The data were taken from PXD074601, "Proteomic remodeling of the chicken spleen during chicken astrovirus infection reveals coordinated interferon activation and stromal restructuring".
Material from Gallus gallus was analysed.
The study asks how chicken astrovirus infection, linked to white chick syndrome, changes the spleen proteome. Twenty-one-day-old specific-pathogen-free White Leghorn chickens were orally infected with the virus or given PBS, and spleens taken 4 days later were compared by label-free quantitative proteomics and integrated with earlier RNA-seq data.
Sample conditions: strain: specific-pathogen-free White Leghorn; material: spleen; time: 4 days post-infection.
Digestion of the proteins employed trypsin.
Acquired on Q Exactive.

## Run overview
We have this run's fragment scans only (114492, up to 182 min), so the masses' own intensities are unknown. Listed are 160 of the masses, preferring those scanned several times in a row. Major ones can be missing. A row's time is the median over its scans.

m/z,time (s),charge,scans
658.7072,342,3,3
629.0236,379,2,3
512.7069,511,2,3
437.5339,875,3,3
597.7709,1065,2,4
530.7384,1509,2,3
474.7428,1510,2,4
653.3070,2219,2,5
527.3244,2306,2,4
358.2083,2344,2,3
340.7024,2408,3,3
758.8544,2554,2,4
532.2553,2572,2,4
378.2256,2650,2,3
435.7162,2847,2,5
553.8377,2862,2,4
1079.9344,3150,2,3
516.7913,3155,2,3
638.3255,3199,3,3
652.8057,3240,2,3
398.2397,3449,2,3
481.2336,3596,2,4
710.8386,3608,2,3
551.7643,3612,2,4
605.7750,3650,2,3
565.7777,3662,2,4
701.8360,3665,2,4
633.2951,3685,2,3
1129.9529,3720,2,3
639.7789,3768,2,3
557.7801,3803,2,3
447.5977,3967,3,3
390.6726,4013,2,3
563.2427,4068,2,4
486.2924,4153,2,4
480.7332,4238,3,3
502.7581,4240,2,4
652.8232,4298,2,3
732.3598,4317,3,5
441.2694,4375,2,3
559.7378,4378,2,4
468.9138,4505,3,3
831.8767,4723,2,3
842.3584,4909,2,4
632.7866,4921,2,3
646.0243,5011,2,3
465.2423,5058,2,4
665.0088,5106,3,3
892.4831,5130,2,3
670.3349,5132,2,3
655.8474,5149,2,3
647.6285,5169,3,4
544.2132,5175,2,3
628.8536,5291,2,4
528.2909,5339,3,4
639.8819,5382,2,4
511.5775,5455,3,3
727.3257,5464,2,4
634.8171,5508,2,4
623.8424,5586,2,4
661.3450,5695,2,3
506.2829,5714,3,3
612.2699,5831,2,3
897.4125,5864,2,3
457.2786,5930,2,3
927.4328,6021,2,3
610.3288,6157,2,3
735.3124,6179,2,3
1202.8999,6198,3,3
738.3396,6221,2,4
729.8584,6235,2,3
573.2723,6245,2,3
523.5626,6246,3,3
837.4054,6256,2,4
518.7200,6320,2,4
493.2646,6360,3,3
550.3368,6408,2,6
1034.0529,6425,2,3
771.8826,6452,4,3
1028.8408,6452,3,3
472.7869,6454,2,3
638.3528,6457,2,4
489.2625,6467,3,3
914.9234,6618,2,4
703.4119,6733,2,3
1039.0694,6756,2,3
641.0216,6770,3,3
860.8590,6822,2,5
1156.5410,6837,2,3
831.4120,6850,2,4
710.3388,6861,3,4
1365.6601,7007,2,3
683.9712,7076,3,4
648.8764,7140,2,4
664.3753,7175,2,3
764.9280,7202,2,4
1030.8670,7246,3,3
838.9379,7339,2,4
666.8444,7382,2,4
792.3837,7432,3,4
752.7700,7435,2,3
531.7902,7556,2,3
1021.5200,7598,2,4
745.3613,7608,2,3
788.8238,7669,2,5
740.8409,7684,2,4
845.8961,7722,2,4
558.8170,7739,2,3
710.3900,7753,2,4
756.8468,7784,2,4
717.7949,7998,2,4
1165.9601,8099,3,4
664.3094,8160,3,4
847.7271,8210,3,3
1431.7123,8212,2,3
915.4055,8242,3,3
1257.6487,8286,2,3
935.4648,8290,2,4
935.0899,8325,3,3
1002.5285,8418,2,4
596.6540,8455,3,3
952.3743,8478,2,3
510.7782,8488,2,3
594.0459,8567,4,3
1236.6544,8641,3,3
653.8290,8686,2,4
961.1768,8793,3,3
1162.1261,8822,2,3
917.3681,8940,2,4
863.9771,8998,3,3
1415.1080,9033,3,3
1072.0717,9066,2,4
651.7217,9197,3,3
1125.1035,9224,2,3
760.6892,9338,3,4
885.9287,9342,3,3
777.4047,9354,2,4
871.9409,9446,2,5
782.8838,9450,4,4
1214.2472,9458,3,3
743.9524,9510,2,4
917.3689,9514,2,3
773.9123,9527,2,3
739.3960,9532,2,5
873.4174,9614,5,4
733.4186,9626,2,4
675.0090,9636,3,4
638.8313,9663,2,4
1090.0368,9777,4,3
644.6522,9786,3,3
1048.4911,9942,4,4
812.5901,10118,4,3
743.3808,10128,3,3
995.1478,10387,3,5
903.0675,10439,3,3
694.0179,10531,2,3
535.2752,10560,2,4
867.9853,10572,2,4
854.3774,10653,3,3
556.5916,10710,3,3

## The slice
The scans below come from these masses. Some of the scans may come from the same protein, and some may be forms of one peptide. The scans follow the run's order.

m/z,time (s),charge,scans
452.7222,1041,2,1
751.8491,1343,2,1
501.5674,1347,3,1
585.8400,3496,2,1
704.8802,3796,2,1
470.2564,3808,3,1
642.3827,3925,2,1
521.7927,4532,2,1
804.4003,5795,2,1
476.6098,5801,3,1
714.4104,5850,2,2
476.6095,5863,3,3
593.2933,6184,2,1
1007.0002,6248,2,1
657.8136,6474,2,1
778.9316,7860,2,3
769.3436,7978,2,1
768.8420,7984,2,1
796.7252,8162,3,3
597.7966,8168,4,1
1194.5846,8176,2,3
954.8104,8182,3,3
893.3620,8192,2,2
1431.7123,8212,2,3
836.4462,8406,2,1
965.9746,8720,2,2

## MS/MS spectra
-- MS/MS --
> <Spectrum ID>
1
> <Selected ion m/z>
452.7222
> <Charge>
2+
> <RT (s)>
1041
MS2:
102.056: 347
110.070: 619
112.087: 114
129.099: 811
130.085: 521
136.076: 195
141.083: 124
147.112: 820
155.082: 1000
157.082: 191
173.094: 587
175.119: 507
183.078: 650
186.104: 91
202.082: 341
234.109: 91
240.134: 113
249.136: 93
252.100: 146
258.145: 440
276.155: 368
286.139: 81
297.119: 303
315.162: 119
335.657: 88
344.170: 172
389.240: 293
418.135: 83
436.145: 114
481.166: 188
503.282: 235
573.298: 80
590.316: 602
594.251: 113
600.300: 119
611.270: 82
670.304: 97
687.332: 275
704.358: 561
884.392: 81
Sequences that fit: {"EANSNLEK": "very high, 98%"}
Assignments: a1 = 102.056, y1-NH3 = 130.085, y1 = 147.112, a2 = 173.094, b2-H2O = 183.078, int. NS = 202.082, y2-H2O = 258.145, y2 = 276.155, b3-H2O = 297.119, y6-NH3++ = 344.170, y3 = 389.240, y4 = 503.282, y5 = 590.316, y6-NH3 = 687.332, y6 = 704.358

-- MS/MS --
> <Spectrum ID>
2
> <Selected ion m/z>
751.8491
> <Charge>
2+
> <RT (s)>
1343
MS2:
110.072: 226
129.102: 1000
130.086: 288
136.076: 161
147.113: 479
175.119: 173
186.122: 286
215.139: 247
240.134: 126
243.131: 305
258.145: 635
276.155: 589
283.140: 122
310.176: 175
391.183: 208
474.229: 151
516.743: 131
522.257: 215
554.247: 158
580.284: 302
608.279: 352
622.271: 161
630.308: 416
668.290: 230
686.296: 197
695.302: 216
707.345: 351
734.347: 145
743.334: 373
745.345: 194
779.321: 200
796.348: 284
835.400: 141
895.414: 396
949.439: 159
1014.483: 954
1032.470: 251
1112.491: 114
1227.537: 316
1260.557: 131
Sequences that fit: {"IENNHVQNYDEK": "very high, 99%"}
Assignments: immonium H = 110.072, y1-H2O = 129.102, y1-NH3 = 130.086, immonium Y = 136.076, y1 = 147.113, a2 = 215.139, b2 = 243.131, y2-H2O = 258.145, y2 = 276.155, y3 = 391.183, y8++ = 516.743, y4 = 554.247, a5 = 580.284, b5 = 608.279, y10-NH3++ = 622.271, y5 = 668.290, y11-H2O++ = 686.296, y11++ = 695.302, b6 = 707.345, prec-NH3++ = 743.334, y6-NH3 = 779.321, y6 = 796.348, b7 = 835.400, y7 = 895.414, b8 = 949.439, y8 = 1032.470, b9 = 1112.491, b10 = 1227.537, y10 = 1260.557

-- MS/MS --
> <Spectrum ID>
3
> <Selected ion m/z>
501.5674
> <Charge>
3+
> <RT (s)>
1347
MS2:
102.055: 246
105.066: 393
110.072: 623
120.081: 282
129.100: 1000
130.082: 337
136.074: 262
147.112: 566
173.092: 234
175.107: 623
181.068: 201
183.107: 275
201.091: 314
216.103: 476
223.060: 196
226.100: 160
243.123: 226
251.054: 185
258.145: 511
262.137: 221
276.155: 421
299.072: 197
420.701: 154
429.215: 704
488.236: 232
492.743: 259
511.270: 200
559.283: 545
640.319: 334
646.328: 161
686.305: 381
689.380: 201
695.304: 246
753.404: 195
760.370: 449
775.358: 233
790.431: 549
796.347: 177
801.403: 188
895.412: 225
The same neutral mass as scan 2, in a different charge state and at about the same time. Recurring here: that scan's y1, y2, y6, y7 and y11++.
Sequences that fit: {"IENNHVQNYDEK": "high, 90%"}
Assignments: immonium E = 102.055, immonium H = 110.072, immonium Y = 136.074, y1 = 147.112, y2-H2O = 258.145, y2 = 276.155, y11-H2O++ = 686.305, y11++ = 695.304, y6 = 796.347, y7 = 895.412

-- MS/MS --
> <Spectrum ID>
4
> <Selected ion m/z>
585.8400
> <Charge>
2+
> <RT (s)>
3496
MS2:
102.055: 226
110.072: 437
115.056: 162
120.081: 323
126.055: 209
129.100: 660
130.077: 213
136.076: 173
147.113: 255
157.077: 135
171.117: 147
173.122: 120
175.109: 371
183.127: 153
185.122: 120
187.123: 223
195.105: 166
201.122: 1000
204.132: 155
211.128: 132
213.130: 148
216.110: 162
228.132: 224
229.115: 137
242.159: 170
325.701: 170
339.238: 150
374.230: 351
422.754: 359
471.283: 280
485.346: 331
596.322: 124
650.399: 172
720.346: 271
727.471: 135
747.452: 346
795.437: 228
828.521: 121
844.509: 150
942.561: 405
Sequences that fit: {"DINTLEPLKK": "very high, 99%"}
Assignments: immonium E = 102.055, y1 = 147.113, a2 = 201.122, b2 = 229.115, int. PLK = 339.238, y4 = 485.346, y6 = 727.471, y7 = 828.521, y8 = 942.561

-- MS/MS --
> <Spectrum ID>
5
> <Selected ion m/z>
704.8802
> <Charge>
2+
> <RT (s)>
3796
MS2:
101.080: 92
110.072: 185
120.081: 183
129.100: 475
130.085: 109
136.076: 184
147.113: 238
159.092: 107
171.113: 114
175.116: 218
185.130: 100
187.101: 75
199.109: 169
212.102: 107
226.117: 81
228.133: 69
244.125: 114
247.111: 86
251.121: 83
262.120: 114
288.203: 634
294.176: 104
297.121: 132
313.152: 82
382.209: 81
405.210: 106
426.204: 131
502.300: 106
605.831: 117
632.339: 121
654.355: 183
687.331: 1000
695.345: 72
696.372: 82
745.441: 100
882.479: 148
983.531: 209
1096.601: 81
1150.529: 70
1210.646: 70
Sequences that fit: {"TPNLTHLNLSGNK": "very high, 99%"}
Assignments: immonium H = 110.072, y1-NH3 = 130.085, y1 = 147.113, a2 = 171.113, b2 = 199.109, y2-NH3 = 244.125, b3 = 313.152, y4 = 405.210, y11++ = 605.831, y6 = 632.339, y12++ = 654.355, prec-NH3++ = 696.372, y8 = 882.479, y9 = 983.531, y10 = 1096.601, y11 = 1210.646

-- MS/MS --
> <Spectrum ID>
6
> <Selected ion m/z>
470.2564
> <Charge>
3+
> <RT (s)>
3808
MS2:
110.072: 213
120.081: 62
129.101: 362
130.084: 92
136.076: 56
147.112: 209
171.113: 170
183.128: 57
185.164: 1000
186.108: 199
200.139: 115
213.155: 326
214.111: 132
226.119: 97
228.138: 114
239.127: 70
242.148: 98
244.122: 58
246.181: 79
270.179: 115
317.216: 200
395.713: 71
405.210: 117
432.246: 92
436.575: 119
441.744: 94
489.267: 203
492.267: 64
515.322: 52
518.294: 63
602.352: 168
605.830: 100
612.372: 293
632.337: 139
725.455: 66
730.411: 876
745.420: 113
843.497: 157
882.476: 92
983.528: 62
The same neutral mass as scan 5, in a different charge state and at about the same time. Recurring here: that scan's y1, y4, y6, y8, y9 and y11++.
Sequences that fit: {"TPNLTHLNLSGNK": "very high, 99%"}
Assignments: immonium H = 110.072, y1-H2O = 129.101, y1 = 147.112, a2 = 171.113, y4 = 405.210, y12+++ = 436.575, y8++ = 441.744, y9++ = 492.267, y5 = 518.294, y11++ = 605.830, y6 = 632.337, y7 = 745.420, y8 = 882.476, y9 = 983.528

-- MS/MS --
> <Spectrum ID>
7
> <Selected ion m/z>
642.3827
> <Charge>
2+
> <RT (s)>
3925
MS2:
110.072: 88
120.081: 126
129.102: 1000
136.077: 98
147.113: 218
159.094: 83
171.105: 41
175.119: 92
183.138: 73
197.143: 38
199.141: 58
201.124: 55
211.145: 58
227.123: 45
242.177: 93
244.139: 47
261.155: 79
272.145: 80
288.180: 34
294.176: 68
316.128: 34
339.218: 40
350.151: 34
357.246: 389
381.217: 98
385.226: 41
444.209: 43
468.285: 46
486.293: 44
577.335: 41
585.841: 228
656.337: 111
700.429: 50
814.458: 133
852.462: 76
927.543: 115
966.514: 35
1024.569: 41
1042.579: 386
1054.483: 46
Sequences that fit: {"IKDINTLEPLK": "very high, 99%"}
Assignments: y1-H2O = 129.102, y1 = 147.113, y3 = 357.246, int. DINT = 444.209, y4-H2O = 468.285, y4 = 486.293, y10++ = 585.841, y6 = 700.429, b9 = 1024.569, y9 = 1042.579

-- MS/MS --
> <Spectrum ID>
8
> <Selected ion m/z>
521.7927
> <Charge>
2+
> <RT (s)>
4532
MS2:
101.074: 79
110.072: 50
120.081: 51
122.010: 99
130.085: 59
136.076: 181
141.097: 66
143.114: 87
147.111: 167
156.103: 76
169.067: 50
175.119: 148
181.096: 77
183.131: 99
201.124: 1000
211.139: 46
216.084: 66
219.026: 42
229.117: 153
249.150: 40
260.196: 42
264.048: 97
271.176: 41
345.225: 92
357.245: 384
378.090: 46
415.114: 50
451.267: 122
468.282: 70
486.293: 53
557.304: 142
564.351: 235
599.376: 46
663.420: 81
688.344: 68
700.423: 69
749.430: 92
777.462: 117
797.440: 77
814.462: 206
Compared with scan 4, the neutral mass is about 128.09 Da lighter. Recurring here: that scan's b2 and y1. Moved by the same mass: scan 4's y4 to 357.245 (y3 here), y6 to 599.376 (y5 here), y7 to 700.423 (y6 here), y8 to 814.462 (y7 here).
Sequences that fit: {"DINTLEPLK": "very high, 99%"}
Assignments: y1-NH3 = 130.085, y1 = 147.111, a2 = 201.124, b2 = 229.117, y2 = 260.196, y3 = 357.245, y4-H2O = 468.282, y4 = 486.293, y5 = 599.376, y6 = 700.423, y7-NH3 = 797.440, y7 = 814.462
Apparently also in the isolation window: C(+45.99)NNVLYIR (2+, m/z 520.75): y1 = 175.119, b2 = 264.048, b3 = 378.090, y3 = 451.267, y4 = 564.351, y5 = 663.420, y6 = 777.462

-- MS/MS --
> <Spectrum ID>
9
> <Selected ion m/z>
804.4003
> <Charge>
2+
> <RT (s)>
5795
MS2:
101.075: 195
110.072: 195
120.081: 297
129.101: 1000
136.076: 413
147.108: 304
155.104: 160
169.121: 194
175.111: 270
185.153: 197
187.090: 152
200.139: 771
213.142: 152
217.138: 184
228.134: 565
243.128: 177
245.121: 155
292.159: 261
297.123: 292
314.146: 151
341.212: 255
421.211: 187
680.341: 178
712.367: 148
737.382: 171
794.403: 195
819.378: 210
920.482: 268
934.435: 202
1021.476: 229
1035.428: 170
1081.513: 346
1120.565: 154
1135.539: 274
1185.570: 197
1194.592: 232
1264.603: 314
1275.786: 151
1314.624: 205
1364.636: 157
Sequences that fit: {"YKESFDVGSDIFAK via the M+2 peak": "low, 60%"}
Assignments: immonium F = 120.081, y1-H2O = 129.101, immonium Y = 136.076, y2-H2O = 200.139, b3 = 421.211, y7 = 737.382, prec-H2O++ = 794.403, y9-NH3 = 934.435, y10-NH3 = 1081.513, y11 = 1185.570, y12 = 1314.624

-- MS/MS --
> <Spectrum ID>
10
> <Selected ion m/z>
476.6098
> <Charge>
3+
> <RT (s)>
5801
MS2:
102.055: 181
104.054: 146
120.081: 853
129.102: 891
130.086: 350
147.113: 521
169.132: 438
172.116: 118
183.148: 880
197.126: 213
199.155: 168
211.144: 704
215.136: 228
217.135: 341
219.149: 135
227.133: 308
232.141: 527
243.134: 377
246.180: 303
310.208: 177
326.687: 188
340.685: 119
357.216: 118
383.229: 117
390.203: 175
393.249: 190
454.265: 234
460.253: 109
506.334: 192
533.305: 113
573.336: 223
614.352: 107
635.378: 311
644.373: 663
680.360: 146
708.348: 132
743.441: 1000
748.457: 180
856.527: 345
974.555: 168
Sequences that fit: {"PVKEPEIELFVK": "very high, 99%"}
Assignments: immonium E = 102.055, immonium F = 120.081, y1-H2O = 129.102, y1-NH3 = 130.086, y1 = 147.113, a2 = 169.132, b2 = 197.126, y2 = 246.180, b6++ = 340.685, int. VKE = 357.216, int. ELF = 390.203, y3 = 393.249, b4 = 454.265, y4 = 506.334, b5-H2O = 533.305, y5 = 635.378, b6 = 680.360, y6 = 748.457, y8 = 974.555

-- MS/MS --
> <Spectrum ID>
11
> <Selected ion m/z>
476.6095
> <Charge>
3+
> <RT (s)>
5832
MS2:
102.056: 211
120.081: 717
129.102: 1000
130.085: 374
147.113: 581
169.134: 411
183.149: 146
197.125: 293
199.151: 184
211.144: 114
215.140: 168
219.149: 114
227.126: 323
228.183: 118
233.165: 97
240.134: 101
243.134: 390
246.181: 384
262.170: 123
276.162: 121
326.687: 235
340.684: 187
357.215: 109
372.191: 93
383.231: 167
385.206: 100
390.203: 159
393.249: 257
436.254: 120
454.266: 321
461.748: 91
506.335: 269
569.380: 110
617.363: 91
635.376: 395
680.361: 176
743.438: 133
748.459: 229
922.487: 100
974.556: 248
The same precursor as scan 10. The peaks in common include scan 10's b6++, y1, y2, y3, y4, y5, y6 and y8.
Sequences that fit: {"PVKEPEIELFVK": "very high, 99%"}
Assignments: immonium E = 102.056, immonium F = 120.081, y1-H2O = 129.102, y1-NH3 = 130.085, y1 = 147.113, a2 = 169.134, int. EI-CO = 215.140, int. EI = 243.134, y2 = 246.181, b5++ = 276.162, b6++ = 340.684, int. VKE = 357.215, int. ELF-H2O = 372.191, int. ELF = 390.203, y3 = 393.249, b4-H2O = 436.254, b4 = 454.266, b8++ = 461.748, y4 = 506.335, y5-H2O = 617.363, y5 = 635.376, b6 = 680.361, y6 = 748.459, b8 = 922.487, y8 = 974.556

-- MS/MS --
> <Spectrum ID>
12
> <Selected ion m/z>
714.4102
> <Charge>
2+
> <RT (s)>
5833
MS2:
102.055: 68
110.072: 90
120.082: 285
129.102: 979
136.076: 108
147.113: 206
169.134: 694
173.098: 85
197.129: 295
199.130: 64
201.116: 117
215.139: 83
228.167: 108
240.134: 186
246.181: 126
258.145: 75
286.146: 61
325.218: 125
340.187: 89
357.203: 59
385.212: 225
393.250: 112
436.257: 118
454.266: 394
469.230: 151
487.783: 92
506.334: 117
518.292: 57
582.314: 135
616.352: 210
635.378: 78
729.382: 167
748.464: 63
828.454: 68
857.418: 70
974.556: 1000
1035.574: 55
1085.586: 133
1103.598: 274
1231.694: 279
The same neutral mass as scan 11, at another charge and at about the same time. Recurring here: that scan's b4, y1, y2, y3, y4, y5, y6 and y8.
Sequences that fit: {"PVKEPEIELFVK": "very high, 99%"}
Assignments: immonium E = 102.055, immonium F = 120.082, y1-H2O = 129.102, y1 = 147.113, a2 = 169.134, b2 = 197.129, int. KE-H2O = 240.134, y2 = 246.181, int. KE = 258.145, int. PEI = 340.187, y3 = 393.250, b4-H2O = 436.257, b4 = 454.266, int. EPEI = 469.230, y8++ = 487.783, y4 = 506.334, b9++ = 518.292, int. PEIEL = 582.314, y10++ = 616.352, y5 = 635.378, int. PEIELF = 729.382, y6 = 748.464, y8 = 974.556, b9 = 1035.574, y9-H2O = 1085.586, y9 = 1103.598, y10 = 1231.694

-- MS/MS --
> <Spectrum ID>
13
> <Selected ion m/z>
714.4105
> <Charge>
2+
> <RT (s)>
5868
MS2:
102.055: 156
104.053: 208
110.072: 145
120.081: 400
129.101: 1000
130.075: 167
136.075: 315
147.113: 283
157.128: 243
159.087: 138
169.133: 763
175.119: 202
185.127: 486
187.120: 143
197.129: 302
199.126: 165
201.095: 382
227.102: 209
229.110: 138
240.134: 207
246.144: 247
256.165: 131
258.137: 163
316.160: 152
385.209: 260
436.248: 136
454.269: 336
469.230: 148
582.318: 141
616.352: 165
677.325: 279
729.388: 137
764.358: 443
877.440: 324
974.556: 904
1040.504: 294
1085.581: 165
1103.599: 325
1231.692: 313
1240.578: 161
Same neutral mass as scan 11, in a different charge state. Shared peaks include that scan's b4, y1 and y8.
Sequences that fit: {"PVKEPEIELFVK": "moderate, 80%"}
Assignments: immonium E = 102.055, immonium F = 120.081, y1-H2O = 129.101, y1 = 147.113, a2 = 169.133, b2 = 197.129, b4 = 454.269, int. EPEI = 469.230, int. PEIEL = 582.318, y10++ = 616.352, int. PEIELF = 729.388, y8 = 974.556, y9-H2O = 1085.581, y9 = 1103.599, y10 = 1231.692

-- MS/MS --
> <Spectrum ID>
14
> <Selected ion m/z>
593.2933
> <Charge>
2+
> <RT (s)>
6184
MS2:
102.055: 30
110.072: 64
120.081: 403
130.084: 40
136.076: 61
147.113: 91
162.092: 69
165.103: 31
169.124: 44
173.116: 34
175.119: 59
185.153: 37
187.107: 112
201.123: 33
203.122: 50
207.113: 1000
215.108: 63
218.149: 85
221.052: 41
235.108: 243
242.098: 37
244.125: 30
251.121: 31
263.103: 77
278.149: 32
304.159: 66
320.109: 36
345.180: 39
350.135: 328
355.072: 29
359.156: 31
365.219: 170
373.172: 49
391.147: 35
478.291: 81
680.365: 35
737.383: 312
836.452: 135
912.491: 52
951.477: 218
Sequences that fit: {"SFDVGSDIFAK": "very high, 99%"}
Assignments: immonium F = 120.081, y1-NH3 = 130.084, y1 = 147.113, y2-NH3 = 201.123, a2 = 207.113, y2 = 218.149, b2 = 235.108, int. FD = 263.103, b3 = 350.135, int. DVGS = 359.156, y3 = 365.219, int. GSDI = 373.172, y6 = 680.365, y7 = 737.383, y8 = 836.452, y9 = 951.477

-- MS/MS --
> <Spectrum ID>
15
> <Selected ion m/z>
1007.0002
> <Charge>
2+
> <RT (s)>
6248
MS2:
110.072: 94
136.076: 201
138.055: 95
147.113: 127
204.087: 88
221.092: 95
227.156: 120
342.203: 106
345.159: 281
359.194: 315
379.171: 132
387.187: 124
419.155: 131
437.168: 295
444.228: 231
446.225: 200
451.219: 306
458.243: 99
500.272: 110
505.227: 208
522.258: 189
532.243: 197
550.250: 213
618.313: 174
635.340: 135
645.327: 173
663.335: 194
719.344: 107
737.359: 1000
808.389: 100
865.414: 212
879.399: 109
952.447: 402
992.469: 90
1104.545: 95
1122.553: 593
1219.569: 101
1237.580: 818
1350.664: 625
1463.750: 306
Sequences that fit: {"YGTDLLIDGLSGAPGHSPDK": "very high, 99%"}
Assignments: immonium H = 110.072, immonium Y = 136.076, y1 = 147.113, b2 = 221.092, int. DLL = 342.203, y3 = 359.194, int. PGHS = 379.171, int. GTDL = 387.187, b4-H2O = 419.155, b4 = 437.168, y4 = 446.225, a5 = 522.258, b5-H2O = 532.243, b5 = 550.250, a6 = 635.340, b6-H2O = 645.327, b6 = 663.335, y7-H2O = 719.344, y7 = 737.359, y8 = 808.389, y9 = 865.414, y10 = 952.447, y12-H2O = 1104.545, y12 = 1122.553, y13-H2O = 1219.569, y13 = 1237.580, y14 = 1350.664, y15 = 1463.750

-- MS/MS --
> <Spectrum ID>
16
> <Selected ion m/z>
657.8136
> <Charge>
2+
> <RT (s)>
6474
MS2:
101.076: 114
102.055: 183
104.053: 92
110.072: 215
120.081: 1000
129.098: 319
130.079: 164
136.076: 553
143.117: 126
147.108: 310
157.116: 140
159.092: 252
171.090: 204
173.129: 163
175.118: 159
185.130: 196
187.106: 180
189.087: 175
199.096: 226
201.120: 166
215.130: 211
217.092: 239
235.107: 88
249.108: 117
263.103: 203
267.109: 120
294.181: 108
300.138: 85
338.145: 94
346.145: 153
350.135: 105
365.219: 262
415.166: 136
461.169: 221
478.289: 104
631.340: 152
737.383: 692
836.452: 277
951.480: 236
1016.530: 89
Compared with scan 14, the neutral mass is about 129.04 Da heavier. The peaks in common include that scan's y3, y7, y8 and y9.
Sequences that fit: {"ESFDVGSDIFAK": "high, 90%"}
Assignments: a1 = 102.055, immonium F = 120.081, a2 = 189.087, y2-NH3 = 201.120, b3-H2O = 346.145, int. SFD = 350.135, y3 = 365.219, b4-H2O = 461.169, y7 = 737.383, y8 = 836.452, y9 = 951.480

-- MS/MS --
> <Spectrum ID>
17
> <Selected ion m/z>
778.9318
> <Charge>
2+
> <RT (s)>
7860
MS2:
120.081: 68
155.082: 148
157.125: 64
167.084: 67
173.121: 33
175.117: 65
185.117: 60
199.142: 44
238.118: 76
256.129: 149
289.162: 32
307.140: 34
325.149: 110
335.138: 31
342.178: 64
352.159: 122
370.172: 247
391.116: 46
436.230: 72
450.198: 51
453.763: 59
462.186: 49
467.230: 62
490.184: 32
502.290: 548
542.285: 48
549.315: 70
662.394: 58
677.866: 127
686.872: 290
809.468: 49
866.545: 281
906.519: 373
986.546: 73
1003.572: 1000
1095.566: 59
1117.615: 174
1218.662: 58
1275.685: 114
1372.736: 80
Sequences that fit: {"LAPGTNPPFLLFNR": "very high, 99%"}
Assignments: immonium F = 120.081, int. PG = 155.082, y1 = 175.117, int. PGT-H2O = 238.118, int. PGT = 256.129, y2 = 289.162, int. PGTN = 370.172, y3 = 436.230, y7++ = 453.763, y8++ = 502.290, y4 = 549.315, y5 = 662.394, y12-H2O++ = 677.866, y12++ = 686.872, y6 = 809.468, y7 = 906.519, y8-NH3 = 986.546, y8 = 1003.572, y9 = 1117.615, y10 = 1218.662, y11 = 1275.685, y12 = 1372.736

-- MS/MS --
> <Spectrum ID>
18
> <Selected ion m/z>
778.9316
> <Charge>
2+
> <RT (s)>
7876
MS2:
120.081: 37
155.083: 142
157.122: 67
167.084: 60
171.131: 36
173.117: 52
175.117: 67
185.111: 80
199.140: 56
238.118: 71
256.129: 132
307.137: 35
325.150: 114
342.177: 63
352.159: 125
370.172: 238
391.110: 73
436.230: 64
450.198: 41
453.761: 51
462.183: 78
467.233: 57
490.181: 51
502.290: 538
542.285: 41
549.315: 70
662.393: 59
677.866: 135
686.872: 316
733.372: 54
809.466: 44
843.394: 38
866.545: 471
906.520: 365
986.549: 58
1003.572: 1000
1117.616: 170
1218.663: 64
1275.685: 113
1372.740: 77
The same precursor as scan 17 and at about the same time. Shared peaks include that scan's y7++, y8, y8++, y9, y10, y11, y12 and y12++.
Sequences that fit: {"LAPGTNPPFLLFNR": "very high, 99%"}
Assignments: immonium F = 120.081, int. PG = 155.083, y1 = 175.117, int. PGT-H2O = 238.118, int. PGT = 256.129, int. PGTN = 370.172, y3 = 436.230, y7++ = 453.761, y8++ = 502.290, y4 = 549.315, y5 = 662.393, y12-H2O++ = 677.866, y12++ = 686.872, y6 = 809.466, y7 = 906.520, y8-NH3 = 986.549, y8 = 1003.572, y9 = 1117.616, y10 = 1218.663, y11 = 1275.685, y12 = 1372.740

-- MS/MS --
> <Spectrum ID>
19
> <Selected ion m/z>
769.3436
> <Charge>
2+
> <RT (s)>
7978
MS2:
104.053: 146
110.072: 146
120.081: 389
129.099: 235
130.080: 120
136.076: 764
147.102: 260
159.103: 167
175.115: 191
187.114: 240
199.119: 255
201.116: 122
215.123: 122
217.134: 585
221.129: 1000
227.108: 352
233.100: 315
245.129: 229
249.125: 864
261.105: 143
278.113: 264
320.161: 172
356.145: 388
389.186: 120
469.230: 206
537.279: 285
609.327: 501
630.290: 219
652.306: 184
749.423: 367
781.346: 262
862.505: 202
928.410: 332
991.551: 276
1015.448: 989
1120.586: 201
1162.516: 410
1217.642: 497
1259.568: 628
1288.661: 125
Sequences that fit: {"YNPFSFEDAFGSR via the M+1 peak": "very high, 99%"}
Assignments: immonium F = 120.081, immonium Y = 136.076, b2 = 278.113, y5 = 537.279, y11++ = 630.290, y6 = 652.306, y7 = 781.346, y8 = 928.410, y9 = 1015.448, y10 = 1162.516, y11 = 1259.568

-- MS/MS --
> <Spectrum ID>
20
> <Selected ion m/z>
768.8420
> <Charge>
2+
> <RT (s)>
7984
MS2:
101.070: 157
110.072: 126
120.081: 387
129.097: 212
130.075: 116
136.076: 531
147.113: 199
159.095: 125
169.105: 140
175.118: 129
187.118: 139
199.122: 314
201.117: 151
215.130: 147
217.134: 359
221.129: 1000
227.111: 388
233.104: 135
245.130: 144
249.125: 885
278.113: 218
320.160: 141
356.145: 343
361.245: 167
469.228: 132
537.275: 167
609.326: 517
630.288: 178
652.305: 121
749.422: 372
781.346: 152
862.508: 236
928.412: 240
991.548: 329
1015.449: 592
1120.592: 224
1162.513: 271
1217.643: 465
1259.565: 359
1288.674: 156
Sequences that fit: {"YNPFSFEDAFGSR": "very high, 99%"}
Assignments: immonium F = 120.081, immonium Y = 136.076, y1 = 175.118, b2 = 278.113, y5 = 537.275, y11++ = 630.288, y6 = 652.305, y7 = 781.346, y8 = 928.412, y9 = 1015.449, y10 = 1162.513, y11 = 1259.565
Apparently also in the isolation window: TFAPEEISAMVLTK (2+, m/z 768.90): y1 = 147.113, b2 = 249.125, b3 = 320.160, y3 = 361.245, y7 = 749.422, y8 = 862.508, y9 = 991.548, y10 = 1120.592, y11 = 1217.643, y12 = 1288.674

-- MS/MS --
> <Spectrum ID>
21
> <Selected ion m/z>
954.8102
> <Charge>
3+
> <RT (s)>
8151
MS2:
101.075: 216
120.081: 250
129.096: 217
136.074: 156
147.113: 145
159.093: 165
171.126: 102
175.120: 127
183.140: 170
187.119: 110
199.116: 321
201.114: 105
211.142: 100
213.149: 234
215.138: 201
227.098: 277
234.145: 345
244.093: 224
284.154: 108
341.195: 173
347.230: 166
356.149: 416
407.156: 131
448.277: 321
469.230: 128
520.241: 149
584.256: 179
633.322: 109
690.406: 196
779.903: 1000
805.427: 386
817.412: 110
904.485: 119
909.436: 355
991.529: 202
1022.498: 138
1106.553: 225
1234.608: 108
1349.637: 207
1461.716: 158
Sequences that fit: {"LDQYLTTPLPEEIDQDSVEDITISK": "very high, 98%"}
Assignments: immonium Y = 136.074, y1 = 147.113, y2 = 234.145, y3 = 347.230, int. DQY = 407.156, y4 = 448.277, int. LPEE = 469.230, b4 = 520.241, int. PEEID = 584.256, b5 = 633.322, y7 = 805.427, b7-H2O = 817.412, y8 = 904.485, y16++ = 909.436, y9 = 991.529, y10 = 1106.553, y11 = 1234.608, y12 = 1349.637

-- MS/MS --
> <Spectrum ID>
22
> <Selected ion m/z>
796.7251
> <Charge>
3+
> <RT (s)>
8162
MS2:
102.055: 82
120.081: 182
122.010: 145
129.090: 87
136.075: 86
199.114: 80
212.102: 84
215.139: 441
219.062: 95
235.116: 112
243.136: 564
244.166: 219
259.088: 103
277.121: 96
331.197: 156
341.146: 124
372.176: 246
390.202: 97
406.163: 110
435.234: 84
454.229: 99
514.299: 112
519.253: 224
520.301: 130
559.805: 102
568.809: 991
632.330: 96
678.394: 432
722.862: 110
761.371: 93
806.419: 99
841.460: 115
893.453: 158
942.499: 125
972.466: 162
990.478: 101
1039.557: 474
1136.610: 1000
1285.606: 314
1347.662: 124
Sequences that fit: {"IEEFLEQTLC(+45.99)PPTYPHLSPK": "very high, 99%"}
Assignments: immonium E = 102.055, immonium F = 120.081, immonium Y = 136.075, a2 = 215.139, b2 = 243.136, y2 = 244.166, int. EF = 277.121, y3 = 331.197, b3 = 372.176, int. EFL = 390.202, int. EEF = 406.163, int. PHLS = 435.234, y10-H2O++ = 559.805, y10++ = 568.809, b5 = 632.330, y6 = 678.394, b6 = 761.371, y7 = 841.460, y8 = 942.499, b8-H2O = 972.466, b8 = 990.478, y9 = 1039.557, y10 = 1136.610, y11 = 1285.606

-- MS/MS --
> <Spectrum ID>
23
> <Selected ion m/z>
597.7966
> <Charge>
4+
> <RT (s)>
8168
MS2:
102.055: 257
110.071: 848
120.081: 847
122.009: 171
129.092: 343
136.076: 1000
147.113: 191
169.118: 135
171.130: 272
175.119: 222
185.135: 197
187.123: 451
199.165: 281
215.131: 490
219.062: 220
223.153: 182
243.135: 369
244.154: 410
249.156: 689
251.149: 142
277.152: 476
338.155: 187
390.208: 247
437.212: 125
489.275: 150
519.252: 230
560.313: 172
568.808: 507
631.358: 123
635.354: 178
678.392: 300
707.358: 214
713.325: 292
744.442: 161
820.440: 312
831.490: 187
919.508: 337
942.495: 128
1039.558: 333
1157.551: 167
Same neutral mass as scan 22, in a different charge state and at about the same time. Recurring here: that scan's b2, y6, y8, y9 and y10++.
Sequences that fit: {"IEEFLEQTLC(+45.99)PPTYPHLSPK": "high, 90%"}
Assignments: immonium E = 102.055, immonium H = 110.071, immonium F = 120.081, immonium Y = 136.076, y1 = 147.113, b2 = 243.135, b4 = 519.252, y10++ = 568.808, y6 = 678.392, y8 = 942.495, y9 = 1039.558

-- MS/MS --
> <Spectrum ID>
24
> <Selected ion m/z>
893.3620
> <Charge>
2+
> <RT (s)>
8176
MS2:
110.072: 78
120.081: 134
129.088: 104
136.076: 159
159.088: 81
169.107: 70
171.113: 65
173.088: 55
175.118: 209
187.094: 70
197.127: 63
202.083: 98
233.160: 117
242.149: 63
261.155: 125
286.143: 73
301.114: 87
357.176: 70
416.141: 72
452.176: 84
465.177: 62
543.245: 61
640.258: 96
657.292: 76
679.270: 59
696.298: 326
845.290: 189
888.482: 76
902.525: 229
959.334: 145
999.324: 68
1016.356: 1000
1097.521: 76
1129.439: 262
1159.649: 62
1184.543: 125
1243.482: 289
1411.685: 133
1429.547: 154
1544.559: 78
Sequences that fit: {"AGLDGENIGNC(+45.99)PFC(+45.99)QR": "very high, 99%"}
Assignments: immonium F = 120.081, int. GL = 171.113, y1 = 175.118, b3 = 242.149, int. GEN = 301.114, b4 = 357.176, int. DGEN = 416.141, y3 = 452.176, b6 = 543.245, b7-NH3 = 640.258, y5-NH3 = 679.270, y5 = 696.298, y6 = 845.290, y7 = 959.334, y8-NH3 = 999.324, y8 = 1016.356, y9 = 1129.439, y10 = 1243.482, y12 = 1429.547, y13 = 1544.559

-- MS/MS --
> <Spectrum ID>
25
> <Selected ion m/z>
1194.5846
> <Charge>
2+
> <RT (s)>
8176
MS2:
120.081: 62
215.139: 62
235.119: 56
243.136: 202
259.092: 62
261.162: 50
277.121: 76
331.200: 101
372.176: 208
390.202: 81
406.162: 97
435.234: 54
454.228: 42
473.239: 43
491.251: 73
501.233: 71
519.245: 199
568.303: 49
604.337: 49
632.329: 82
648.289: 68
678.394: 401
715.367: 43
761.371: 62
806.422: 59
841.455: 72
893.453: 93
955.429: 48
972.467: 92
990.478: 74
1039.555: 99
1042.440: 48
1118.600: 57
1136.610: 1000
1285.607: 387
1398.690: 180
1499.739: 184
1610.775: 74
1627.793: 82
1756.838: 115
Same neutral mass as scan 22, at another charge and at about the same time. The peaks in common include that scan's b6, b8, y3, y6, y7, y9, y10 and y11.
Sequences that fit: {"IEEFLEQTLC(+45.99)PPTYPHLSPK": "very high, 99%"}
Assignments: immonium F = 120.081, a2 = 215.139, int. PH = 235.119, b2 = 243.136, int. EE = 259.092, int. FL = 261.162, int. EF = 277.121, y3 = 331.200, b3 = 372.176, int. EFL = 390.202, int. EEF = 406.162, int. PHLS = 435.234, a4 = 491.251, b4-H2O = 501.233, b4 = 519.245, a5 = 604.337, b5 = 632.329, y6 = 678.394, b6 = 761.371, y7 = 841.455, b8-H2O = 972.467, b8 = 990.478, y9 = 1039.555, y10-H2O = 1118.600, y10 = 1136.610, y11 = 1285.607, y12 = 1398.690, y13 = 1499.739, y14-NH3 = 1610.775, y14 = 1627.793, y15 = 1756.838

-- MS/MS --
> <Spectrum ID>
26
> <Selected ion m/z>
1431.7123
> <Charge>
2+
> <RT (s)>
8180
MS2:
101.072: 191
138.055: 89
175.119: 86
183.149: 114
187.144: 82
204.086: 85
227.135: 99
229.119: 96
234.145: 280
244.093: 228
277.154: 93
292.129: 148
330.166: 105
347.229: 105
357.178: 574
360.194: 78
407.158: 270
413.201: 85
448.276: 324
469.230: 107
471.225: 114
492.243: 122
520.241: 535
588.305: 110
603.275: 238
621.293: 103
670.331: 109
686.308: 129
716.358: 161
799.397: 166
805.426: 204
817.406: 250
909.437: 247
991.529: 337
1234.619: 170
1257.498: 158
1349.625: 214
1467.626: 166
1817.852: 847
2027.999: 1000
The same neutral mass as scan 21, in a different charge state and at about the same time. Recurring here: that scan's b4, y2, y3, y4, y7, y9, y11 and y16++.
Sequences that fit: {"LDQYLTTPLPEEIDQDSVEDITISK": "very high, 98%"}
Assignments: immonium Q = 101.072, b2 = 229.119, y2 = 234.145, int. DQ = 244.093, int. YL = 277.154, int. QY = 292.129, int. DIT = 330.166, y3 = 347.229, b3 = 357.178, int. DQY = 407.158, y4 = 448.276, int. LPEE = 469.230, a4 = 492.243, b4 = 520.241, b6-H2O = 716.358, y7 = 805.426, b7-H2O = 817.406, y16++ = 909.437, y9 = 991.529, y11 = 1234.619, y16 = 1817.852, y18 = 2027.999

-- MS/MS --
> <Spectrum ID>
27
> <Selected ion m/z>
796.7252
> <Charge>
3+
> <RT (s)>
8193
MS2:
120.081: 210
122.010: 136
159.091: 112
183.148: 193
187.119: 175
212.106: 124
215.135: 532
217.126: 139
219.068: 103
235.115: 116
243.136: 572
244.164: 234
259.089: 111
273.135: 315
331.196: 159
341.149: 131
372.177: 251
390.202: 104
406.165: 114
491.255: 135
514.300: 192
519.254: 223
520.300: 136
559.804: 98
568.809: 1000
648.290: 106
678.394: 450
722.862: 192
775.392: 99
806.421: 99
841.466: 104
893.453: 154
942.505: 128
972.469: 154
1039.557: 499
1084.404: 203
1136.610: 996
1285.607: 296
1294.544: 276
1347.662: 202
Same precursor as scan 22. Recurring here: that scan's y2, y3, y6, y8, y9, y10, y10++ and y11.
Sequences that fit: {"IEEFLEQTLC(+45.99)PPTYPHLSPK": "very high, 99%"}
Assignments: immonium F = 120.081, b2 = 243.136, y2 = 244.164, y3 = 331.196, b3 = 372.177, int. EFL = 390.202, y10-H2O++ = 559.804, y10++ = 568.809, y6 = 678.394, y8 = 942.505, b8-H2O = 972.469, y9 = 1039.557, y10 = 1136.610, y11 = 1285.607

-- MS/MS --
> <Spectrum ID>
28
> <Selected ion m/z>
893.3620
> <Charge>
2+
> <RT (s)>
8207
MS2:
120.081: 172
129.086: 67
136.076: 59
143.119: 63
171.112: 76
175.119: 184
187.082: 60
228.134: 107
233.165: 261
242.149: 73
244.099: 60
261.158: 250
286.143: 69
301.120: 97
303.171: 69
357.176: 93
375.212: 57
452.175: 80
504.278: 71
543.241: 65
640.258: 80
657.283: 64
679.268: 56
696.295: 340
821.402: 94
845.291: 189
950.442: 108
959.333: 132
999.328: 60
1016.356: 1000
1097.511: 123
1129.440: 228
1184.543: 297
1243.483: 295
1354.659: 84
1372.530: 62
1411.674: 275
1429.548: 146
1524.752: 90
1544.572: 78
Same precursor as scan 24. Shared peaks include that scan's y5, y6, y7, y8, y9, y10, y12 and y13.
Sequences that fit: {"AGLDGENIGNC(+45.99)PFC(+45.99)QR": "very high, 99%"}
Assignments: immonium F = 120.081, int. GL-CO = 143.119, int. GL = 171.112, y1 = 175.119, int. NI = 228.134, b3 = 242.149, b4 = 357.176, y3 = 452.175, b6 = 543.241, b7-NH3 = 640.258, b7 = 657.283, y5-NH3 = 679.268, y5 = 696.295, y6 = 845.291, y7 = 959.333, y8-NH3 = 999.328, y8 = 1016.356, y9 = 1129.440, y10 = 1243.483, y11 = 1372.530, y12 = 1429.548, y13 = 1544.572
Apparently also in the isolation window: LFIGGLSFETTDESLR (2+, m/z 892.96): b2 = 261.158, y4 = 504.278, y7 = 821.402, y8 = 950.442, y9 = 1097.511, y10 = 1184.543, y13 = 1411.674, y14 = 1524.752

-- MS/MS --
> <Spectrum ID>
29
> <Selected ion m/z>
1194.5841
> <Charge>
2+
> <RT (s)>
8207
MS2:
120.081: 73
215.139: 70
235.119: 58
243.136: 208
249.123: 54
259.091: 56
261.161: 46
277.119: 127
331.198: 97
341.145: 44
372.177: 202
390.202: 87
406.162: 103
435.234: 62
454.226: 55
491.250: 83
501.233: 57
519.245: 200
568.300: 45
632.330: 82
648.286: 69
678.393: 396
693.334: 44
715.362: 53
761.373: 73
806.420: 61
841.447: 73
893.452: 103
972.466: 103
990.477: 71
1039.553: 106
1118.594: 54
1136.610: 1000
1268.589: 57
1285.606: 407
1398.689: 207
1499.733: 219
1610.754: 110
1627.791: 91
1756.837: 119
The same neutral mass as scan 27, in a different charge state and at about the same time. Recurring here: scan 27's b2, b3, y3, y6, y9, y10 and y11.
Sequences that fit: {"IEEFLEQTLC(+45.99)PPTYPHLSPK": "very high, 99%"}
Assignments: immonium F = 120.081, a2 = 215.139, int. PH = 235.119, b2 = 243.136, int. EF-CO = 249.123, int. EE = 259.091, int. FL = 261.161, int. EF = 277.119, y3 = 331.198, b3 = 372.177, int. EFL = 390.202, int. EEF = 406.162, int. PHLS = 435.234, a4 = 491.250, b4-H2O = 501.233, b4 = 519.245, b5 = 632.330, y6 = 678.393, int. PPTYPH = 693.334, b6 = 761.373, b8-H2O = 972.466, b8 = 990.477, y9 = 1039.553, y10-H2O = 1118.594, y10 = 1136.610, y11-NH3 = 1268.589, y11 = 1285.606, y12 = 1398.689, y13 = 1499.733, y14 = 1627.791, y15 = 1756.837

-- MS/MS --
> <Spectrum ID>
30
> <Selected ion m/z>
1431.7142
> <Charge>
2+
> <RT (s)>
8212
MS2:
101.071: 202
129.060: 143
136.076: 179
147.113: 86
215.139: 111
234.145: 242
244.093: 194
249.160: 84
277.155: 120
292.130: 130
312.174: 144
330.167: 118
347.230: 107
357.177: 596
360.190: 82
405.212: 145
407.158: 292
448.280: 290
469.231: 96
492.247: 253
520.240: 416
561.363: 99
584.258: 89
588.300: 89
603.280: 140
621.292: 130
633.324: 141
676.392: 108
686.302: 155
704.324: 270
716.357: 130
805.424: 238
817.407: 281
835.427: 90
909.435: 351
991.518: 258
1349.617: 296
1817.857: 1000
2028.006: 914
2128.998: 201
The same precursor as scan 26. Shared peaks include that scan's y2, y3, y4, y7, y9, y16, y16++ and y18.
Sequences that fit: {"LDQYLTTPLPEEIDQDSVEDITISK": "very high, 99%"}
Assignments: immonium Q = 101.071, immonium Y = 136.076, y1 = 147.113, int. LT = 215.139, y2 = 234.145, int. DQ = 244.093, int. YL-CO = 249.160, int. YL = 277.155, int. QY = 292.130, int. DIT = 330.167, y3 = 347.230, b3 = 357.177, int. QYL = 405.212, int. DQY = 407.158, y4 = 448.280, int. LPEE = 469.231, a4 = 492.247, b4 = 520.240, y5 = 561.363, int. PEEID = 584.258, b5 = 633.324, y6 = 676.392, b6-H2O = 716.357, y7 = 805.424, b7-H2O = 817.407, b7 = 835.427, y16++ = 909.435, y9 = 991.518, y12 = 1349.617, y16 = 1817.857, y18 = 2028.006

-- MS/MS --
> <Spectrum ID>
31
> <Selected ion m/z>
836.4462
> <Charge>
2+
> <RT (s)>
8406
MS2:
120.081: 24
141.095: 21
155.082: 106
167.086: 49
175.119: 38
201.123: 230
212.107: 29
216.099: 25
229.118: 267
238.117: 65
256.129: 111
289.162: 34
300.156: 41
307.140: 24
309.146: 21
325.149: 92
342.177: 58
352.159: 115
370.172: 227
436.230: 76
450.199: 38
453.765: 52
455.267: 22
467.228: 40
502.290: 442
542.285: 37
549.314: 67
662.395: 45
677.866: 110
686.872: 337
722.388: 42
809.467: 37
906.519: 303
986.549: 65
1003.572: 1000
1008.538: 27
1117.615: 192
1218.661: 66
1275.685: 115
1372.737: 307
Compared with scan 17, this peptide measures about 115.03 Da heavier. Shared peaks include scan 17's y7++, y8, y8++, y9, y10, y11, y12 and y12++.
Sequences that fit: {"DLAPGTNPPFLLFNR": "very high, 99%"}
Assignments: immonium F = 120.081, int. PG = 155.082, y1 = 175.119, a2 = 201.123, int. TN = 216.099, b2 = 229.118, int. PGT-H2O = 238.117, int. PGT = 256.129, y2 = 289.162, b3 = 300.156, int. PGTN = 370.172, y3 = 436.230, y7++ = 453.765, int. PPFL = 455.267, int. PGTNP = 467.228, y8++ = 502.290, y4 = 549.314, y5 = 662.395, y12-H2O++ = 677.866, y12++ = 686.872, y13++ = 722.388, y6 = 809.467, y7 = 906.519, y8-NH3 = 986.549, y8 = 1003.572, y9 = 1117.615, y10 = 1218.661, y11 = 1275.685, y12 = 1372.737

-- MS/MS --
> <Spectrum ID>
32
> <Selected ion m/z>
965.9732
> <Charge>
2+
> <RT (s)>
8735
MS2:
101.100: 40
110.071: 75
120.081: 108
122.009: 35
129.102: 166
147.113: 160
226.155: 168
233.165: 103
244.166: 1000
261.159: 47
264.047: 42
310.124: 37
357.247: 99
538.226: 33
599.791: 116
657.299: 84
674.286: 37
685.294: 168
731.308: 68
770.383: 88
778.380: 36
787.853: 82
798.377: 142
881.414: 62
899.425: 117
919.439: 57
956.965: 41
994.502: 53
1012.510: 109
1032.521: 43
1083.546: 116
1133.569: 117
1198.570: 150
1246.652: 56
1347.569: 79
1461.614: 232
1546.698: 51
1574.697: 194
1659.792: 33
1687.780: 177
Sequences that fit: {"FLDGDHLTLADC(+45.99)NLLPK": "very high, 99%"}
Assignments: immonium H = 110.071, immonium F = 120.081, y1-H2O = 129.102, y1 = 147.113, y2-H2O = 226.155, a2 = 233.165, y2 = 244.166, b2 = 261.159, int. C(+45.99)N = 264.047, y3 = 357.247, b11++ = 599.791, a6 = 657.299, b12++ = 674.286, b6 = 685.294, b13++ = 731.308, a7 = 770.383, y14++ = 778.380, b14++ = 787.853, b7 = 798.377, b8-H2O = 881.414, b8 = 899.425, y8 = 919.439, prec-H2O++ = 956.965, b9-H2O = 994.502, b9 = 1012.510, y9 = 1032.521, b10 = 1083.546, y10 = 1133.569, b11 = 1198.570, y11 = 1246.652, b12 = 1347.569, b13 = 1461.614, a14 = 1546.698, b14 = 1574.697, a15 = 1659.792, b15 = 1687.780

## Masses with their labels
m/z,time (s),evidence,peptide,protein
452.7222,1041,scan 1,EANSNLEK,Chloride intracellular channel protein (Q5ZKI1)
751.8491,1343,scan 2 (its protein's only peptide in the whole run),IENNHVQNYDEK,EIF4EBP1 (rests on one peptide)
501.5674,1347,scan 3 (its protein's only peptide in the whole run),IENNHVQNYDEK,EIF4EBP1 (rests on one peptide)
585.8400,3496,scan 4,DINTLEPLKK,ANP32B
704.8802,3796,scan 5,TPNLTHLNLSGNK,ANP32B
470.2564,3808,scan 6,TPNLTHLNLSGNK,ANP32B
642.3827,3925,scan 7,IKDINTLEPLK,ANP32B
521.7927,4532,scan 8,DINTLEPLK,ANP32B
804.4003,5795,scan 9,YKESFDVGSDIFAK via the M+2 peak (uncertain),"Chloride intracellular channel protein (Q5ZKI1), if the peptide is right"
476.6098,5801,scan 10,PVKEPEIELFVK,Chloride intracellular channel protein (Q5ZKI1)
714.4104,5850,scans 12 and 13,PVKEPEIELFVK,Chloride intracellular channel protein (Q5ZKI1)
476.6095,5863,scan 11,PVKEPEIELFVK,Chloride intracellular channel protein (Q5ZKI1)
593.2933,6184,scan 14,SFDVGSDIFAK,Chloride intracellular channel protein (Q5ZKI1)
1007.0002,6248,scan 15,YGTDLLIDGLSGAPGHSPDK,ARFGAP2
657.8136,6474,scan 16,ESFDVGSDIFAK,Chloride intracellular channel protein (Q5ZKI1)
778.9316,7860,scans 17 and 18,LAPGTNPPFLLFNR,Chloride intracellular channel protein (Q5ZKI1)
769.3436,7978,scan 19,YNPFSFEDAFGSR via the M+1 peak,ARFGAP2
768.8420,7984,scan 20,YNPFSFEDAFGSR,ARFGAP2
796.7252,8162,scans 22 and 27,IEEFLEQTLC(+45.99)PPTYPHLSPK,Chloride intracellular channel protein (Q5ZKI1)
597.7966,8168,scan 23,IEEFLEQTLC(+45.99)PPTYPHLSPK,Chloride intracellular channel protein (Q5ZKI1)
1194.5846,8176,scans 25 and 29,IEEFLEQTLC(+45.99)PPTYPHLSPK,Chloride intracellular channel protein (Q5ZKI1)
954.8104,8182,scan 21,LDQYLTTPLPEEIDQDSVEDITISK,Chloride intracellular channel protein (Q5ZKI1)
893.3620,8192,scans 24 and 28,AGLDGENIGNC(+45.99)PFC(+45.99)QR,Chloride intracellular channel protein (Q5ZKI1)
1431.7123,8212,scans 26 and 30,LDQYLTTPLPEEIDQDSVEDITISK,Chloride intracellular channel protein (Q5ZKI1)
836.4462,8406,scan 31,DLAPGTNPPFLLFNR,Chloride intracellular channel protein (Q5ZKI1)
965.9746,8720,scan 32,FLDGDHLTLADC(+45.99)NLLPK,Chloride intracellular channel protein (Q5ZKI1)

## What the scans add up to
- Scans 1, 10, 11, 12, 14, 16, 17, 18, 21, 22, 23, 24, 25, 26, 27, 28, 29, 30, 31 and 32: 10 peptides of Chloride intracellular channel protein (RCJMB04_10k5, Q5ZKI1). These scans cover residues 5-32, 60-74, 83-102, 105-116, 127-134, 143-167 and 170-186 of its 244 residues. Scans 9 and 13 may belong here too.
- Scans 4, 5, 6, 7 and 8: 4 peptides of Acidic leucine-rich nuclear phosphoprotein 32 family member B (ANP32B, Q5ZMN0). These scans cover residues 87-111 of its 262 residues.
- Scans 15, 19 and 20: 2 peptides of ADP-ribosylation factor GTPase-activating protein 2 (ARFGAP2, A0A1D5PQF9). These scans cover residues 130-149 and 382-394 of its 540 residues.